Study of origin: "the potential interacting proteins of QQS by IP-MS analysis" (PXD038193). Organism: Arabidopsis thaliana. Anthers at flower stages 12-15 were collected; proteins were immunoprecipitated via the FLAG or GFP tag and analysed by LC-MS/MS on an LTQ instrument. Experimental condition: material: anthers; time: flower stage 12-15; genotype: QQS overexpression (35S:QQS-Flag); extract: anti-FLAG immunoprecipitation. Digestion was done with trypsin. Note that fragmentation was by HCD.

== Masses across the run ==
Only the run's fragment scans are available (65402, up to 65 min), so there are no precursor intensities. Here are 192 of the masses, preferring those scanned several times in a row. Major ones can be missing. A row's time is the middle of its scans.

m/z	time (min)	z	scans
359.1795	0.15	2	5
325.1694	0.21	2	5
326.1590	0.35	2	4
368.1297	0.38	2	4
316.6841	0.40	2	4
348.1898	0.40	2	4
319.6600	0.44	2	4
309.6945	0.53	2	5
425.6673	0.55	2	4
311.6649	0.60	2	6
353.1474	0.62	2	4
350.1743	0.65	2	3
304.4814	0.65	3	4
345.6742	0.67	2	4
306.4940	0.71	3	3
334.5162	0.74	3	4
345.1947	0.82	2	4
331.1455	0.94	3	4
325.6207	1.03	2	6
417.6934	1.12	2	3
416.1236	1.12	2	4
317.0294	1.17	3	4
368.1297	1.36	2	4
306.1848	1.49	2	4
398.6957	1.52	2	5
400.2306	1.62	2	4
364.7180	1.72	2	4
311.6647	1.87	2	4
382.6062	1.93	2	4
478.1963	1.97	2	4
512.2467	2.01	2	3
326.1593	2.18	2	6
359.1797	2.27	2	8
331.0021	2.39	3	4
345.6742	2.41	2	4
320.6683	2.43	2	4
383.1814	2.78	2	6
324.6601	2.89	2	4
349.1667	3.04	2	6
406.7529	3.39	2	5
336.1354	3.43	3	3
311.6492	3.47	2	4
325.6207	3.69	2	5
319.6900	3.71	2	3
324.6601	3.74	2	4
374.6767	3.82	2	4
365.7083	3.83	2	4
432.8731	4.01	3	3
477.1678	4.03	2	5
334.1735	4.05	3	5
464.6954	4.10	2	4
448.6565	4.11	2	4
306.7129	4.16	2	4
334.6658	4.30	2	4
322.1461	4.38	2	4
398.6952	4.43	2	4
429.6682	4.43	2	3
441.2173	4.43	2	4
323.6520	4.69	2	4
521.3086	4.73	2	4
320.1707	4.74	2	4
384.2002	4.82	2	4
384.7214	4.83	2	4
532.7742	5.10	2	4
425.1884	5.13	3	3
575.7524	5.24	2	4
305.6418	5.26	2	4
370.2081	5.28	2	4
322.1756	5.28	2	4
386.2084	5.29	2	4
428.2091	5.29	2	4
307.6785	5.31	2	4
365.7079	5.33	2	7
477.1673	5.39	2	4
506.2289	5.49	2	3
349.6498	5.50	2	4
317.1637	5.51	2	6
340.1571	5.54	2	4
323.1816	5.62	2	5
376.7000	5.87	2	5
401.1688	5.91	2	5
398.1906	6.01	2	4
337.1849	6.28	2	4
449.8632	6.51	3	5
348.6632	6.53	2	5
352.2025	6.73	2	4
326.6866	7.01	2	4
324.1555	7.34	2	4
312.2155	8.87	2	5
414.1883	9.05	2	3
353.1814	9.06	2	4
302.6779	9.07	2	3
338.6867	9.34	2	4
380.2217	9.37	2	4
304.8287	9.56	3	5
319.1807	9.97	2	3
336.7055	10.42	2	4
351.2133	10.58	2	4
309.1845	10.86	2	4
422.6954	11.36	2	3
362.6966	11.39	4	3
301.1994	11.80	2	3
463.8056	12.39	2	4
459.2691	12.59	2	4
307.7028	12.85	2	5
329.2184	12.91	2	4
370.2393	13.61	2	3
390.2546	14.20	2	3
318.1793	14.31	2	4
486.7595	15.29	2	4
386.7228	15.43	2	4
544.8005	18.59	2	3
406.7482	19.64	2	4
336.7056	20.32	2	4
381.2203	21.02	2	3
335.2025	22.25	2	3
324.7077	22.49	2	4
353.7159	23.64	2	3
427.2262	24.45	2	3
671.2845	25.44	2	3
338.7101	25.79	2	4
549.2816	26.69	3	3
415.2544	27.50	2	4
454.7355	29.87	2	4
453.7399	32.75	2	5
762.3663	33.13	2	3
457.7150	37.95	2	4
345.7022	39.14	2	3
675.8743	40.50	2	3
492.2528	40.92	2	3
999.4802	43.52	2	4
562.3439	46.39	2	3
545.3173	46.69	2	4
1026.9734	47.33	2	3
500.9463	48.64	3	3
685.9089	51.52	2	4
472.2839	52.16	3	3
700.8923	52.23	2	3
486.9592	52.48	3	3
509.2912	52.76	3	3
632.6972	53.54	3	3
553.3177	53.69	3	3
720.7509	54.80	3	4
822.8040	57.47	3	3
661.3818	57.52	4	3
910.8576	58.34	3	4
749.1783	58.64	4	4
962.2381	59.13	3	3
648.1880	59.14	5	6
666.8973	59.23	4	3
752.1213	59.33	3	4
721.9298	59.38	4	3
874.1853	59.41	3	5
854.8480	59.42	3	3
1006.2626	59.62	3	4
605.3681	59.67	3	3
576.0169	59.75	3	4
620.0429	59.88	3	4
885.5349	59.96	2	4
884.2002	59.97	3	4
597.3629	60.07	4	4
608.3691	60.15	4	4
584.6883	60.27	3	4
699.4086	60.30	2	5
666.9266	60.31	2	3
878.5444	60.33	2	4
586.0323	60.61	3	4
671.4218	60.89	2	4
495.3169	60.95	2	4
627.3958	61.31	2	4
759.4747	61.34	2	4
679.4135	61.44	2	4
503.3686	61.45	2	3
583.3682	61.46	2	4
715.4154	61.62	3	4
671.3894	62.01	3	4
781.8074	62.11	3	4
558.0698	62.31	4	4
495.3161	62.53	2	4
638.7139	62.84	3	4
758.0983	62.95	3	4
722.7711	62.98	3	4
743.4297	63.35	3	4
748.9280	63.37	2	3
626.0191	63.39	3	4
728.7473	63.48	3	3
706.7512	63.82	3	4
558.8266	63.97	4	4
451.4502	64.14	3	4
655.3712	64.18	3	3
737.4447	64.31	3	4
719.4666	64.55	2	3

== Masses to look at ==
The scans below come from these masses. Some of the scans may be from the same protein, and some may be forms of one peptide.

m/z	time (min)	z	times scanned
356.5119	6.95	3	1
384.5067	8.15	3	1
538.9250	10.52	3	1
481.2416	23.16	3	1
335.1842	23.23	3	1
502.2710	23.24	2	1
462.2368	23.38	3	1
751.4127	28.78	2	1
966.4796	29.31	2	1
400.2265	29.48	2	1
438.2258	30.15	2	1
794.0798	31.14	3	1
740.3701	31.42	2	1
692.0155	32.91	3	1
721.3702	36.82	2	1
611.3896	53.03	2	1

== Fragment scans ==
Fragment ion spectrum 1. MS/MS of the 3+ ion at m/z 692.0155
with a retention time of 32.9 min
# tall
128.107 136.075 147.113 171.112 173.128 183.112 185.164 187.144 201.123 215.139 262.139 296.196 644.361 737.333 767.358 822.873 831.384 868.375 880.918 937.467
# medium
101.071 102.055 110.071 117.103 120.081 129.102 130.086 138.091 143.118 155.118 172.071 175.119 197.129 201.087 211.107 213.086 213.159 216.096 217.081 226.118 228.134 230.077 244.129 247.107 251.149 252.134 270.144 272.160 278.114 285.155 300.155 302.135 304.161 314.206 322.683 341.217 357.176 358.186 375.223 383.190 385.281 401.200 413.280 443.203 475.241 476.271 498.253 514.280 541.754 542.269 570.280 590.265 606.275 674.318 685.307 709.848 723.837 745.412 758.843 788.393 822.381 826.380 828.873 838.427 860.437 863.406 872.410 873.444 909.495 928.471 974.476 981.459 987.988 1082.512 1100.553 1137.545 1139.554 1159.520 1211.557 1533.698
Proposed sequence: not identified

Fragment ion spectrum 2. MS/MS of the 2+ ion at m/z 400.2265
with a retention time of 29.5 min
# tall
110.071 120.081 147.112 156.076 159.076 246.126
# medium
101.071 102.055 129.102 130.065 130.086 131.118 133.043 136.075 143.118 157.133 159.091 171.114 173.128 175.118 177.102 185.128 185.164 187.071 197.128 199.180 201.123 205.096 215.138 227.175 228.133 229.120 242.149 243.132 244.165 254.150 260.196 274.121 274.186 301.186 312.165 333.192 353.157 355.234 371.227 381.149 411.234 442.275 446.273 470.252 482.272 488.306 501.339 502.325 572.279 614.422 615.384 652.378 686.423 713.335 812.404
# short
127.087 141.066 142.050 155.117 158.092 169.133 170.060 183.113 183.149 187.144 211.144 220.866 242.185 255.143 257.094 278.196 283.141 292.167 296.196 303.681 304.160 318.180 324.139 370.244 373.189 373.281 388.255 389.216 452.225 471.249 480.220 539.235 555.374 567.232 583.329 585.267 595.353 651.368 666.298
Proposed sequence: FGLAVGVH (confidence 99%)
Fragment annotation: 120.08 (immonium F) | 156.08 (y(1)) | 110.07 (immonium H) | 312.17 (y(3)) | 205.10 (b(2)) | 482.27 (y(5)) | 411.23 (y(4)) | 652.38 (y(7)) | 242.15 (int. GLA) | 177.10 (a(2)) | 228.13 (int. AVG) | 255.14 (y(2)) | 595.35 (y(6)) | 318.18 (b(3)) | 389.22 (b(4))

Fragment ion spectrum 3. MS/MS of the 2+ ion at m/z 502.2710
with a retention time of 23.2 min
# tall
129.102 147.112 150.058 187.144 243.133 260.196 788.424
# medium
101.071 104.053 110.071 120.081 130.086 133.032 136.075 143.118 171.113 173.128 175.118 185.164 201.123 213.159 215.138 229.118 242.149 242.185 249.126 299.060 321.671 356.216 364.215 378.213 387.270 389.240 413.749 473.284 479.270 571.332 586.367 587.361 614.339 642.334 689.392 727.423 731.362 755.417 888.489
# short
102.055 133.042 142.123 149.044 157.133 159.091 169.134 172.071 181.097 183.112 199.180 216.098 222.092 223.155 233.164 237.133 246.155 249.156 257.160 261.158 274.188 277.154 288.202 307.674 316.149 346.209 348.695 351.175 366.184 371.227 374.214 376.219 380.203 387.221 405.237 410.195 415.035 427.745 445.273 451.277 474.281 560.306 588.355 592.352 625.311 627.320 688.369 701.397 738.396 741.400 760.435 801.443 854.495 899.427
Proposed sequence: KNHVYLVM (confidence 95%)
Fragment annotation: 150.06 (y(1)) | 378.21 (b(6)^2) | 136.08 (immonium Y) | 755.42 (b(6)) | 249.13 (y(2)) | 321.67 (b(5)^2) | 642.33 (b(5)) | 110.07 (immonium H) | 104.05 (immonium M) | 727.42 (a(6)) | 479.27 (b(4)) | 614.34 (a(5)) | 427.75 (b(7)^2) | 380.20 (b(3)) | 738.40 (b(6)-17) | 625.31 (b(5)-17) | 451.28 (a(4))

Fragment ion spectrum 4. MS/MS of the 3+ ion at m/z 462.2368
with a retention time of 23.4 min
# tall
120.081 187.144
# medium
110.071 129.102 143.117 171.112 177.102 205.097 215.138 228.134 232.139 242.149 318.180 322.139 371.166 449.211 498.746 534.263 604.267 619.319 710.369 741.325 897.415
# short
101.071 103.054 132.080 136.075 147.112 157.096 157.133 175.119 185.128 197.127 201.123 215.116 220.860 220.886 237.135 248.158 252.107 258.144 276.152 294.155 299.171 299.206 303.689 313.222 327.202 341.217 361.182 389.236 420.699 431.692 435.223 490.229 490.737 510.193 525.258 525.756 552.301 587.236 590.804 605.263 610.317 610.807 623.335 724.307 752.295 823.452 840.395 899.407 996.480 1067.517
Against scan 2, the neutral mass is about 585.25 Da heavier. Recurring here: that scan's b(2) and b(3). Moved by the same mass: that scan's y(1) to 741.33 (y(6) here), y(2) to 840.40 (y(7) here), y(3) to 897.42 (y(8) here), y(4) to 996.48 (y(9) here), y(5) to 1067.52 (y(10) here).
Proposed sequence: FGLAVGVHNEEGR (confidence 99%)
Fragment annotation: 120.08 (immonium F) | 371.17 (y(6)^2) | 498.75 (y(9)^2) | 205.10 (b(2)) | 449.21 (y(8)^2) | 741.33 (y(6)) | 897.42 (y(8)) | 534.26 (y(10)^2) | 604.27 (y(5)) | 143.12 (int. GL-28) | 171.11 (int. GL) | 242.15 (int. GLA) | 177.10 (a(2)) | 232.14 (y(2)) | 110.07 (immonium H) | 619.32 (y(12)^2) | 129.10 (int. VG-28) | 228.13 (int. AVG) | 318.18 (b(3)) | 185.13 (int. LA) | 590.80 (y(11)^2) | 490.23 (y(4)) | 157.13 (int. LA-28) | 420.70 (y(7)^2) | 361.18 (y(3)) | 996.48 (y(9)) | 840.40 (y(7)) | 294.16 (int. GVH) | 587.24 (y(5)-17) | 1067.52 (y(10)) | 525.76 (y(10)-17^2) | 525.26 (y(10)-18^2) | 252.11 (int. HN) | 175.12 (y(1)) | 157.10 (int. VG) | 327.20 (int. AVGV) | 237.14 (int. VH) | 610.32 (y(12)-18^2) | 510.19 (int. HNEE) | 341.22 (int. GLAV) | 215.12 (y(2)-17) | 610.81 (y(12)-17^2)

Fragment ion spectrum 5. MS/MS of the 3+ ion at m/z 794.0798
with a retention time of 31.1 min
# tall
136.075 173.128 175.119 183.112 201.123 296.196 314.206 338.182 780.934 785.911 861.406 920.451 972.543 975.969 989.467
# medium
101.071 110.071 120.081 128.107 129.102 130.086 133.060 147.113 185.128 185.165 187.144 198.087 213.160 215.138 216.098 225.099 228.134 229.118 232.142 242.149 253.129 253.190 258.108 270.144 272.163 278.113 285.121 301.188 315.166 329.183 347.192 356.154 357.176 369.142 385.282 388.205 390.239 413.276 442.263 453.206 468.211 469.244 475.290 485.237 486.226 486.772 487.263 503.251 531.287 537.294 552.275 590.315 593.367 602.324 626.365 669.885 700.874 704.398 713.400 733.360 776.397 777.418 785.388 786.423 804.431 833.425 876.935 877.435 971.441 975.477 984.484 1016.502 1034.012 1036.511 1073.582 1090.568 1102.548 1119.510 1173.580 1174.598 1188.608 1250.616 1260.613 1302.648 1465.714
Proposed sequence: VTIVQSSTVYNDTPATIDKAEK (confidence 65%) / VTIVQSSTVYNDTPATLDKAEK (confidence 35%)
Fragment annotation for the first candidate: 296.20 (b(3)-18) | 201.12 (b(2)) | 972.54 (y(9)) | 173.13 (a(2)) | 314.21 (b(3)) | 920.45 (y(17)^2) | 975.97 (y(18)-17^2) | 136.08 (immonium Y) | 183.11 (b(2)-18) | 185.17 (int. IV-28) | 215.14 (int. TI) | 984.48 (y(18)^2) | 733.36 (y(13)^2) | 486.77 (y(9)^2) | 101.07 (immonium Q) | 1034.01 (y(19)^2) | 228.13 (int. VQ) | 1465.71 (y(13)) | 1302.65 (y(12)) | 1073.58 (y(10)) | 187.14 (int. TI-28) | 129.10 (y(1)-18) | 147.11 (y(1)) | 213.16 (int. IV) | 413.28 (b(4)) | 475.29 (y(4)) | 347.19 (y(3)) | 877.44 (y(16)^2+i) | 385.28 (a(4)) | 590.32 (y(5)) | 270.14 (int. TPA) | 329.18 (y(3)-18) | 1188.61 (y(11)) | 975.48 (y(18)-18^2) | 278.11 (int. YN) | 315.17 (int. VQS) | 876.94 (y(16)^2) | 537.29 (y(10)^2) | 1090.57 (y(20)^2) | 1174.60 (b(11)-18) | 229.12 (int. ID) | 442.26 (int. TIVQ) | 130.09 (y(1)-17) | 833.43 (y(15)^2)
Further peaks fit a co-eluting peptide: GSALSALQGTNDEIGR (2+, m/z 794.90): 175.12 (y(1)) | 216.10 (b(3)) | 232.14 (y(2)) | 861.41 (y(8)) | 989.47 (y(9)) | 1102.55 (y(10)) | 1173.58 (y(11)) | 1260.61 (y(12))

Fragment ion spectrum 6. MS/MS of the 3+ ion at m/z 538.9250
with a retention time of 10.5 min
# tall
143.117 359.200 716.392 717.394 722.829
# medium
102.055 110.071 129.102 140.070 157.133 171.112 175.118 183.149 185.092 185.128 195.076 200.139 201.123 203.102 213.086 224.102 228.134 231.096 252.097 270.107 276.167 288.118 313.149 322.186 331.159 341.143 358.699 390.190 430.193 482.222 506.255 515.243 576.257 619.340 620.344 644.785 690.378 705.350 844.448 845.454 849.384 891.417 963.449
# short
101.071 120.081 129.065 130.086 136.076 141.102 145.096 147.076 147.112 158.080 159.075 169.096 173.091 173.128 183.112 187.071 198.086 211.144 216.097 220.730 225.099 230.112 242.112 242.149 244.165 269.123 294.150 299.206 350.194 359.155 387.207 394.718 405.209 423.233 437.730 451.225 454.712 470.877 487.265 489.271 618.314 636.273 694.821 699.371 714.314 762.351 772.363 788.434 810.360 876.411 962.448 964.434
Proposed sequence: AVGVHNEEGRDEFR (confidence 99%)
Fragment annotation: 722.83 (y(12)^2) | 143.12 (a(2)) | 644.79 (y(10)^2) | 200.14 (a(3)) | 175.12 (y(1)) | 110.07 (immonium H) | 228.13 (b(3)) | 322.19 (y(2)) | 576.26 (y(9)^2) | 482.22 (y(12)^3) | 171.11 (b(2)) | 390.19 (y(6)^2) | 102.06 (immonium E) | 515.24 (y(13)^3) | 762.35 (y(6)-17) | 451.23 (y(3)) | 714.31 (y(12)-17^2) | 120.08 (immonium F) | 636.27 (y(10)-17^2) | 772.36 (y(13)^2) | 454.71 (y(7)^2)

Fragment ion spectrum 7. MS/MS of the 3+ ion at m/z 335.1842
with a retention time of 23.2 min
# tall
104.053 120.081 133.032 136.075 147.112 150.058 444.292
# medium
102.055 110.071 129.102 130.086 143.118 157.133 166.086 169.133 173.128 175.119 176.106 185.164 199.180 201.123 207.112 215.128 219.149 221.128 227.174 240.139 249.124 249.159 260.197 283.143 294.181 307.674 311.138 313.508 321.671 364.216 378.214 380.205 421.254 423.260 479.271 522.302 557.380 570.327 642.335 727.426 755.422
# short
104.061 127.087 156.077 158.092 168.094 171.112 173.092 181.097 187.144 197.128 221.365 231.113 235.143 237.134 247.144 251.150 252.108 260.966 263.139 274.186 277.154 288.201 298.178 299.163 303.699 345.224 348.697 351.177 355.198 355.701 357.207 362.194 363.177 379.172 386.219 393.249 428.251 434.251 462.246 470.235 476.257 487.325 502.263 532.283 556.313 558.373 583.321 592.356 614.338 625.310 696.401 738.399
Same neutral mass as scan 3, in a different charge state and at about the same time. Shared peaks include that scan's b(3), b(4), b(5), b(5)^2, b(6), b(6)^2, y(1) and y(2).
Proposed sequence: KNHVYLVM (confidence 98%)
Fragment annotation: 150.06 (y(1)) | 136.08 (immonium Y) | 104.05 (immonium M) | 110.07 (immonium H) | 321.67 (b(5)^2) | 642.34 (b(5)) | 479.27 (b(4)) | 378.21 (b(6)^2) | 755.42 (b(6)) | 380.21 (b(3)) | 240.14 (b(4)^2) | 727.43 (a(6)) | 249.12 (y(2)) | 614.34 (a(5)) | 625.31 (b(5)-17) | 351.18 (int. NHV) | 462.25 (b(4)-17) | 363.18 (b(3)-17) | 738.40 (b(6)-17) | 362.19 (b(3)-18)

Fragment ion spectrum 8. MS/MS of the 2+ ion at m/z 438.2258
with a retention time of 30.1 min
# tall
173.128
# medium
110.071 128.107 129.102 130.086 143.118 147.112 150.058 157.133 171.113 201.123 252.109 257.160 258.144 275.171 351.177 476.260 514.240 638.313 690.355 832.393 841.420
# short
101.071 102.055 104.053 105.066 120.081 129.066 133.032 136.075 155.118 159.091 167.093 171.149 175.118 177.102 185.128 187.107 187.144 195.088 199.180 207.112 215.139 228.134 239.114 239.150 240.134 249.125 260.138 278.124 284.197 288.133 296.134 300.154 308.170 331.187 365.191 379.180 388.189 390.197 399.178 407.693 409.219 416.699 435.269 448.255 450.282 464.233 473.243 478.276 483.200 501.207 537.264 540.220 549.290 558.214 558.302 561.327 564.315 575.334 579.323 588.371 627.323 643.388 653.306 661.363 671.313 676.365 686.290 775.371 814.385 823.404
Proposed sequence: NHVYLVM (confidence 40%)
Fragment annotation: 150.06 (y(1)) | 110.07 (immonium H) | 351.18 (b(3)) | 514.24 (b(4)) | 252.11 (b(2)) | 627.32 (b(5)) | 104.05 (immonium M) | 136.08 (immonium Y) | 249.13 (y(2))

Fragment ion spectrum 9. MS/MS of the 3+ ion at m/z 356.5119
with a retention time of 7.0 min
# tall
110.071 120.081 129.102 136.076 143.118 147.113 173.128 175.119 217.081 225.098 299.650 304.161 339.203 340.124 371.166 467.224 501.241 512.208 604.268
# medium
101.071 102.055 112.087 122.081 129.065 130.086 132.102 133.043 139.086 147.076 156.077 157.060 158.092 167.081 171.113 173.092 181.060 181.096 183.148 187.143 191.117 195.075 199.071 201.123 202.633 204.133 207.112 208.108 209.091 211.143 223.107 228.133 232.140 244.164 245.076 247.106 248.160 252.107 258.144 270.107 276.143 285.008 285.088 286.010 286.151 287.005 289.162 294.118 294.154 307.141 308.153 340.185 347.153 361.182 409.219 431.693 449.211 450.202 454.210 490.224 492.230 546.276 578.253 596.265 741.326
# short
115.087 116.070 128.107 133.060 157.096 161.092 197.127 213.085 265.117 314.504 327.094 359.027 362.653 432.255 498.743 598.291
Relative to scan 4, this peptide measures about 317.17 Da lighter. Recurring here: that scan's y(2), y(3), y(4), y(5), y(6), y(6)^2, y(8)^2 and y(9)^2.
Proposed sequence: AVGVHNEEGR (confidence 99%)
Fragment annotation: 175.12 (y(1)) | 143.12 (a(2)) | 110.07 (immonium H) | 371.17 (y(6)^2) | 604.27 (y(5)) | 449.21 (y(8)^2) | 102.06 (immonium E) | 232.14 (y(2)) | 171.11 (b(2)) | 181.10 (y(3)^2) | 741.33 (y(6)) | 490.22 (y(4)) | 294.15 (int. GVH) | 112.09 (immonium R-17) | 228.13 (b(3)) | 158.09 (y(1)-17) | 361.18 (y(3)) | 362.65 (y(6)-17^2) | 498.74 (y(9)^2)

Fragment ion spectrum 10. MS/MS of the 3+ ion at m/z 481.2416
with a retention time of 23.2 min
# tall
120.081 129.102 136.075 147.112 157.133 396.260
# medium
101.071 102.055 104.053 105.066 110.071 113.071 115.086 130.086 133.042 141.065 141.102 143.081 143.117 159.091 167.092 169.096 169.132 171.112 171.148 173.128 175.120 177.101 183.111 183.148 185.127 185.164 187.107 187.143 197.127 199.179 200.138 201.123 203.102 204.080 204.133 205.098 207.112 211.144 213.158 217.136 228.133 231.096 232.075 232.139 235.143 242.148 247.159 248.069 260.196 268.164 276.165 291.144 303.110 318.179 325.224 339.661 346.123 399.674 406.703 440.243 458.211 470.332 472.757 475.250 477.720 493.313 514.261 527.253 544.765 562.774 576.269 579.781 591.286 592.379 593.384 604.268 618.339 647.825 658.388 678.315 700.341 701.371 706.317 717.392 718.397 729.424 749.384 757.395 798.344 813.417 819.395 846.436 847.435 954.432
Against scan 4, the neutral mass is about 57.01 Da heavier. The peaks in common include scan 4's b(2), b(3), y(1), y(2) and y(5). Moved by the same mass, divided by the ion's charge: that scan's y(6) to 798.34, y(6)^2 to 399.67, y(8) to 954.43, y(8)^2 to 477.72, y(9)^2 to 527.25.
Proposed sequence: FGLAVGVH[+57.0215]NEEGR (confidence 85%)
Fragment annotation: 120.08 (immonium F) | 110.07 (immonium H) | 102.06 (immonium E) | 175.12 (y(1)) | 562.77 (y(10)^2) | 527.25 (y(9)^2) | 477.72 (y(8)^2) | 205.10 (b(2)) | 232.14 (y(2)) | 399.67 (y(6)^2) | 798.34 (y(6)) | 242.15 (int. GLA) | 228.13 (int. AVG) | 954.43 (y(8)) | 647.83 (y(12)^2) | 177.10 (a(2)) | 604.27 (y(5)) | 318.18 (b(3))

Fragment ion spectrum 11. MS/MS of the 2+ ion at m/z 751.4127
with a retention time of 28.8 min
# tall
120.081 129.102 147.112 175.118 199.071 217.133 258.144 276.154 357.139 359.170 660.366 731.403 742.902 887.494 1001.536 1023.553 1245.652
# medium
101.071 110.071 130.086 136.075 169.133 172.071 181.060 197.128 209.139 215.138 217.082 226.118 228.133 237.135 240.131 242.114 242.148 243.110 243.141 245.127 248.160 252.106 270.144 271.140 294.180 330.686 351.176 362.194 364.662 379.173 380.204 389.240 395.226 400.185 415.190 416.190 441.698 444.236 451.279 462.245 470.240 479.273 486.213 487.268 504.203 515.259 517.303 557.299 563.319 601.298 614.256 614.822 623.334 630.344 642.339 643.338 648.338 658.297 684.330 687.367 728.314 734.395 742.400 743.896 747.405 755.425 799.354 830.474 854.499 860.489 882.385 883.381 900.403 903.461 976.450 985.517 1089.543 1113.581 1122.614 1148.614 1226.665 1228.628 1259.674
Against scan 7, this peptide measures about 498.28 Da heavier. The peaks in common include scan 7's b(3), b(4), b(5) and b(6). Moved by the same mass: that scan's y(1) to 648.34 (y(6) here), y(2) to 747.41 (y(7) here).
Proposed sequence: KNHVYLVMGAIEK (confidence 99%)
Fragment annotation: 129.10 (y(1)-18) | 1023.55 (y(9)) | 147.11 (y(1)) | 742.90 (parent-17^2) | 276.15 (y(2)) | 258.14 (y(2)-18) | 630.34 (y(11)^2) | 479.27 (b(4)) | 648.34 (y(6)) | 1122.61 (y(10)) | 110.07 (immonium H) | 130.09 (y(1)-17) | 860.49 (y(8)) | 380.20 (b(3)) | 243.14 (b(2)) | 517.30 (y(5)) | 747.41 (y(7)) | 1113.58 (b(10)) | 351.18 (int. NHV) | 687.37 (y(12)^2) | 389.24 (y(3)) | 136.08 (immonium Y) | 462.25 (b(4)-17) | 557.30 (b(10)^2) | 226.12 (b(2)-17) | 1259.67 (y(11)) | 362.19 (b(3)-18) | 742.40 (parent-18^2) | 854.50 (b(7)) | 985.52 (b(8)) | 242.15 (int. GAI) | 642.34 (b(5)) | 451.28 (a(4)) | 1226.67 (b(11)) | 755.43 (b(6))

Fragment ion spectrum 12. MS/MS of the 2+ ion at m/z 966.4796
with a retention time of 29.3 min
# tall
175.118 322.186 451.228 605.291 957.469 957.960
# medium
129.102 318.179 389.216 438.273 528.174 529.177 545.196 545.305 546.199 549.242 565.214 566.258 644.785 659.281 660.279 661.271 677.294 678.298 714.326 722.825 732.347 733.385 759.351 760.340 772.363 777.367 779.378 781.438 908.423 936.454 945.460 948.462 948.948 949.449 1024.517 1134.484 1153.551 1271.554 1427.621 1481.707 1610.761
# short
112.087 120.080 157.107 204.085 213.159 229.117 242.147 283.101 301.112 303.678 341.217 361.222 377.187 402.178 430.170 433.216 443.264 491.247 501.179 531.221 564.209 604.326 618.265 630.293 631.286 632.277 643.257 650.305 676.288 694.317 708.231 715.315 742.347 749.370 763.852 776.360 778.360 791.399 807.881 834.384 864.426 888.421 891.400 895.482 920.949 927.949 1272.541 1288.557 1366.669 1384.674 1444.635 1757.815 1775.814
Compared with scan 6, the neutral mass is about 317.19 Da heavier. Recurring here: that scan's y(1), y(2), y(3), y(10)^2, y(12)^2 and y(13)^2.
Proposed sequence: FGLAVGVHNEEGRDEFR (confidence 90%)
Fragment annotation: 957.96 (parent-17^2) | 322.19 (y(2)) | 451.23 (y(3)) | 957.47 (parent-18^2) | 175.12 (y(1)) | 1481.71 (b(14)) | 1610.76 (b(15)) | 779.38 (y(6)) | 318.18 (b(3)) | 644.79 (y(10)^2) | 389.22 (b(4)) | 566.26 (y(4)) | 722.83 (y(12)^2) | 1153.55 (b(11)) | 1024.52 (b(10)) | 1427.62 (y(12)-17) | 781.44 (b(8)) | 908.42 (y(7)) | 732.35 (b(14)-18^2) | 772.36 (y(13)^2) | 545.31 (b(6)) | 1134.48 (y(9)-17) | 112.09 (immonium R-17) | 157.11 (y(1)-18) | 433.22 (y(3)-18) | 1288.56 (y(10)) | 763.85 (y(13)-17^2) | 694.32 (y(11)^2) | 1444.64 (y(12)) | 807.88 (y(14)^2) | 242.15 (int. GLA) | 891.40 (y(7)-17) | 341.22 (int. GLAV) | 361.22 (a(4)) | 895.48 (b(9)) | 1366.67 (b(13)) | 1757.82 (b(16)) | 864.43 (y(15)^2) | 120.08 (immonium F)

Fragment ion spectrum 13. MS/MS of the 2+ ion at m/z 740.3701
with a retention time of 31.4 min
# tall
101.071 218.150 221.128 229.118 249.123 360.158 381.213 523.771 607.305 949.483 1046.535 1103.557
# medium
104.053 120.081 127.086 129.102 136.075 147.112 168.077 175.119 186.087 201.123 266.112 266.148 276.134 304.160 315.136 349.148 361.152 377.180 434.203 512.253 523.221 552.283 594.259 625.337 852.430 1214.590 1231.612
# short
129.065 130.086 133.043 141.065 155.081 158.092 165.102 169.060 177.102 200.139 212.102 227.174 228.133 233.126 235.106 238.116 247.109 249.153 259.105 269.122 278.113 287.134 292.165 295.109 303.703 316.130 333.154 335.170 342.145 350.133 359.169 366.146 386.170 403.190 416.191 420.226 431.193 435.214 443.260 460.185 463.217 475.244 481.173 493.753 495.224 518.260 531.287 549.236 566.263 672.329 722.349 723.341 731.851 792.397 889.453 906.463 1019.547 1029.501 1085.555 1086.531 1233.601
Proposed sequence: DIC[+57.0215]ALYQATGPAAK picked at isotope +1 (confidence 30%)
Fragment annotation: 101.07 (immonium Q) | 229.12 (b(2)) | 218.15 (y(2)) | 361.15 (a(3)) | 129.10 (y(1)-18) | 136.08 (immonium Y) | 201.12 (a(2)) | 147.11 (y(1)) | 906.46 (y(9)) | 200.14 (y(2)-18) | 130.09 (y(1)-17) | 443.26 (y(5)) | 133.04 (immonium C(cam)) | 460.19 (b(4)) | 1019.55 (y(10)) | 1233.60 (y(12)-17)

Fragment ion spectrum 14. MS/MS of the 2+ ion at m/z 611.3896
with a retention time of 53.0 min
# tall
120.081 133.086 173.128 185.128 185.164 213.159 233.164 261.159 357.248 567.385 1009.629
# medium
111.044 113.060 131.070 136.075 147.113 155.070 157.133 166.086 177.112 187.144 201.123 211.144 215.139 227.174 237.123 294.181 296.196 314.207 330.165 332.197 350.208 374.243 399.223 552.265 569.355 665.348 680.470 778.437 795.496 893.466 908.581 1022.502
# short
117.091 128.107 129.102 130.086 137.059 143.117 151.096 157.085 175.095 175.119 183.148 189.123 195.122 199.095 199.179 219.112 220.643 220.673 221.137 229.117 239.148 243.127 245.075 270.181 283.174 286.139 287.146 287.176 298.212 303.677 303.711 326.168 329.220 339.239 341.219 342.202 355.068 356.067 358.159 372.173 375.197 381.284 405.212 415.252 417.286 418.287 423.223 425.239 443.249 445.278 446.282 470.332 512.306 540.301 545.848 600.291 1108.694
Proposed sequence: IVTLDIPLPLK (confidence 90%)
Fragment annotation: 185.16 (a(2)) | 357.25 (y(3)) | 213.16 (b(2)) | 1009.63 (y(9)) | 567.39 (y(5)) | 795.50 (y(7)) | 330.17 (int. TLD) | 314.21 (b(3)) | 680.47 (y(6)) | 296.20 (b(3)-18) | 908.58 (y(8)) | 147.11 (y(1)) | 129.10 (y(1)-18) | 446.28 (y(8)-17^2) | 443.25 (int. TLDI) | 130.09 (y(1)-17) | 1108.69 (y(10)) | 326.17 (int. DIP) | 545.85 (y(10)-18^2) | 342.20 (int. LDI) | 470.33 (y(4)) | 339.24 (y(3)-18)

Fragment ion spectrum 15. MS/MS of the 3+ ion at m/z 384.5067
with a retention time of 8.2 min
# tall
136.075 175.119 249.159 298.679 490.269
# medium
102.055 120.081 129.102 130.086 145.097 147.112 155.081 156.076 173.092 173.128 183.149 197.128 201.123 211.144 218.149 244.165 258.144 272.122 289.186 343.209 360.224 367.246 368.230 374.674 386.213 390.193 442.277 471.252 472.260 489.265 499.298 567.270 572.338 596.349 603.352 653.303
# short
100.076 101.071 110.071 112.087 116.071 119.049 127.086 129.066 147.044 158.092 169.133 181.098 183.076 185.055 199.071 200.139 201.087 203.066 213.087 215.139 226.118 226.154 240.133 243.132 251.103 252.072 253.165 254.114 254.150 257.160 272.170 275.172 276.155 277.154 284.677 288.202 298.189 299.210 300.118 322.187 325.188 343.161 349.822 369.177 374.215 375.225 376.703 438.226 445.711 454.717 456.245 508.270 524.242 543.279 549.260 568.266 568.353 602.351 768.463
Compared with scan 6, the neutral mass is about 463.25 Da lighter. Shared peaks include scan 6's y(1), y(2), y(6)^2 and y(7)^2.
Proposed sequence: NEEGRDEFR (confidence 50%)
Fragment annotation: 175.12 (y(1)) | 390.19 (y(6)^2) | 102.06 (immonium E) | 120.08 (immonium F) | 158.09 (y(1)-17) | 112.09 (immonium R-17) | 454.72 (y(7)^2) | 322.19 (y(2)) | 226.12 (y(3)^2) | 445.71 (y(7)-18^2)

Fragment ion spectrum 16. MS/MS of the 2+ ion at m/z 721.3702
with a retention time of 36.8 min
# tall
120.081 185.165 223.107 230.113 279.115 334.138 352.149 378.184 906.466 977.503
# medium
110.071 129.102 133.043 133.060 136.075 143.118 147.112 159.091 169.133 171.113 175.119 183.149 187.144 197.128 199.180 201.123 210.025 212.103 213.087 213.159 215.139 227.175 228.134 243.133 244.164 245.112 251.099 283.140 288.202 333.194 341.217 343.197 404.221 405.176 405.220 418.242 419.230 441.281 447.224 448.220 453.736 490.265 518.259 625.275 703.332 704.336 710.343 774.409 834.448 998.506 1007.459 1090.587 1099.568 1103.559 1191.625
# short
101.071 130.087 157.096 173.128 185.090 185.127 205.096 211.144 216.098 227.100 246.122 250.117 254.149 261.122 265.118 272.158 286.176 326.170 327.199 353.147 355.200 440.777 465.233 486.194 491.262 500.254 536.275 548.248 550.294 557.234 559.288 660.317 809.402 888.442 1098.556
Proposed sequence: SYTLAPVYEAATR (confidence 99%)
Fragment annotation: 906.47 (y(8)) | 223.11 (a(2)) | 977.50 (y(9)) | 334.14 (b(3)-18) | 352.15 (b(3)) | 136.08 (immonium Y) | 175.12 (y(1)) | 251.10 (b(2)) | 447.22 (b(4)-18) | 518.26 (b(5)-18) | 1191.63 (y(11)) | 453.74 (y(8)^2) | 1090.59 (y(10)) | 710.34 (y(6)) | 418.24 (y(4)) | 286.18 (int. TLA) | 536.28 (b(5)) | 465.23 (b(4))

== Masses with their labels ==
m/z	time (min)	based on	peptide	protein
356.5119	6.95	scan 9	AVGVHNEEGR	NIT1 (or a close relative)
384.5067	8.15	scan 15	NEEGRDEFR (uncertain)	NIT1 (or a close relative), if the peptide is right
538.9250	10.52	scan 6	AVGVHNEEGRDEFR	NIT1 (or a close relative)
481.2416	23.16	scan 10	FGLAVGVH[+57.0215]NEEGR	NIT1 (or a close relative)
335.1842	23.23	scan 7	KNHVYLVM	NIT1
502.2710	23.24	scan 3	KNHVYLVM	NIT1
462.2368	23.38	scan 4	FGLAVGVHNEEGR	NIT1 (or a close relative)
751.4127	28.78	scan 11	KNHVYLVMGAIEK	NIT1
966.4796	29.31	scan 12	FGLAVGVHNEEGRDEFR	NIT1 (or a close relative)
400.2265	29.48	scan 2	FGLAVGVH	NIT1 (or a close relative)
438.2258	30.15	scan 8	NHVYLVM (only a guess)	NIT1, if the peptide is right
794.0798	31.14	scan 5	VTIVQSSTVYNDTPATIDKAEK (I or L uncertain)	NIT1 (or a close relative)
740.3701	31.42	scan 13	DIC[+57.0215]ALYQATGPAAK picked at isotope +1 (only a guess)	Protein FAM91A1 (A0A5S9WLU8), if the peptide is right
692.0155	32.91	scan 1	unknown	-
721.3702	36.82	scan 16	SYTLAPVYEAATR	Protein FAM91A1 (A0A5S9WLU8)
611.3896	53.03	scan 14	IVTLDIPLPLK	Protein FAM91A1 (A0A5S9WLU8)

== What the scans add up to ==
- Scans 2, 3, 4, 5, 6, 7, 9, 10, 11 and 12: 8 peptides of Nitrilase 1 (NIT1, P32961). These scans cover residues 27-48, 77-93 and 116-128 of its 346 residues. 6 of the peptides could also come from a close relative. Scans 8 and 15 may belong here too.
- Scans 14 and 16: 2 peptides of Protein FAM91A1 (C24_LOCUS3421, A0A5S9WLU8). These scans cover residues 766-776 and 974-986 of its 1054 residues. Scan 13 may belong here too.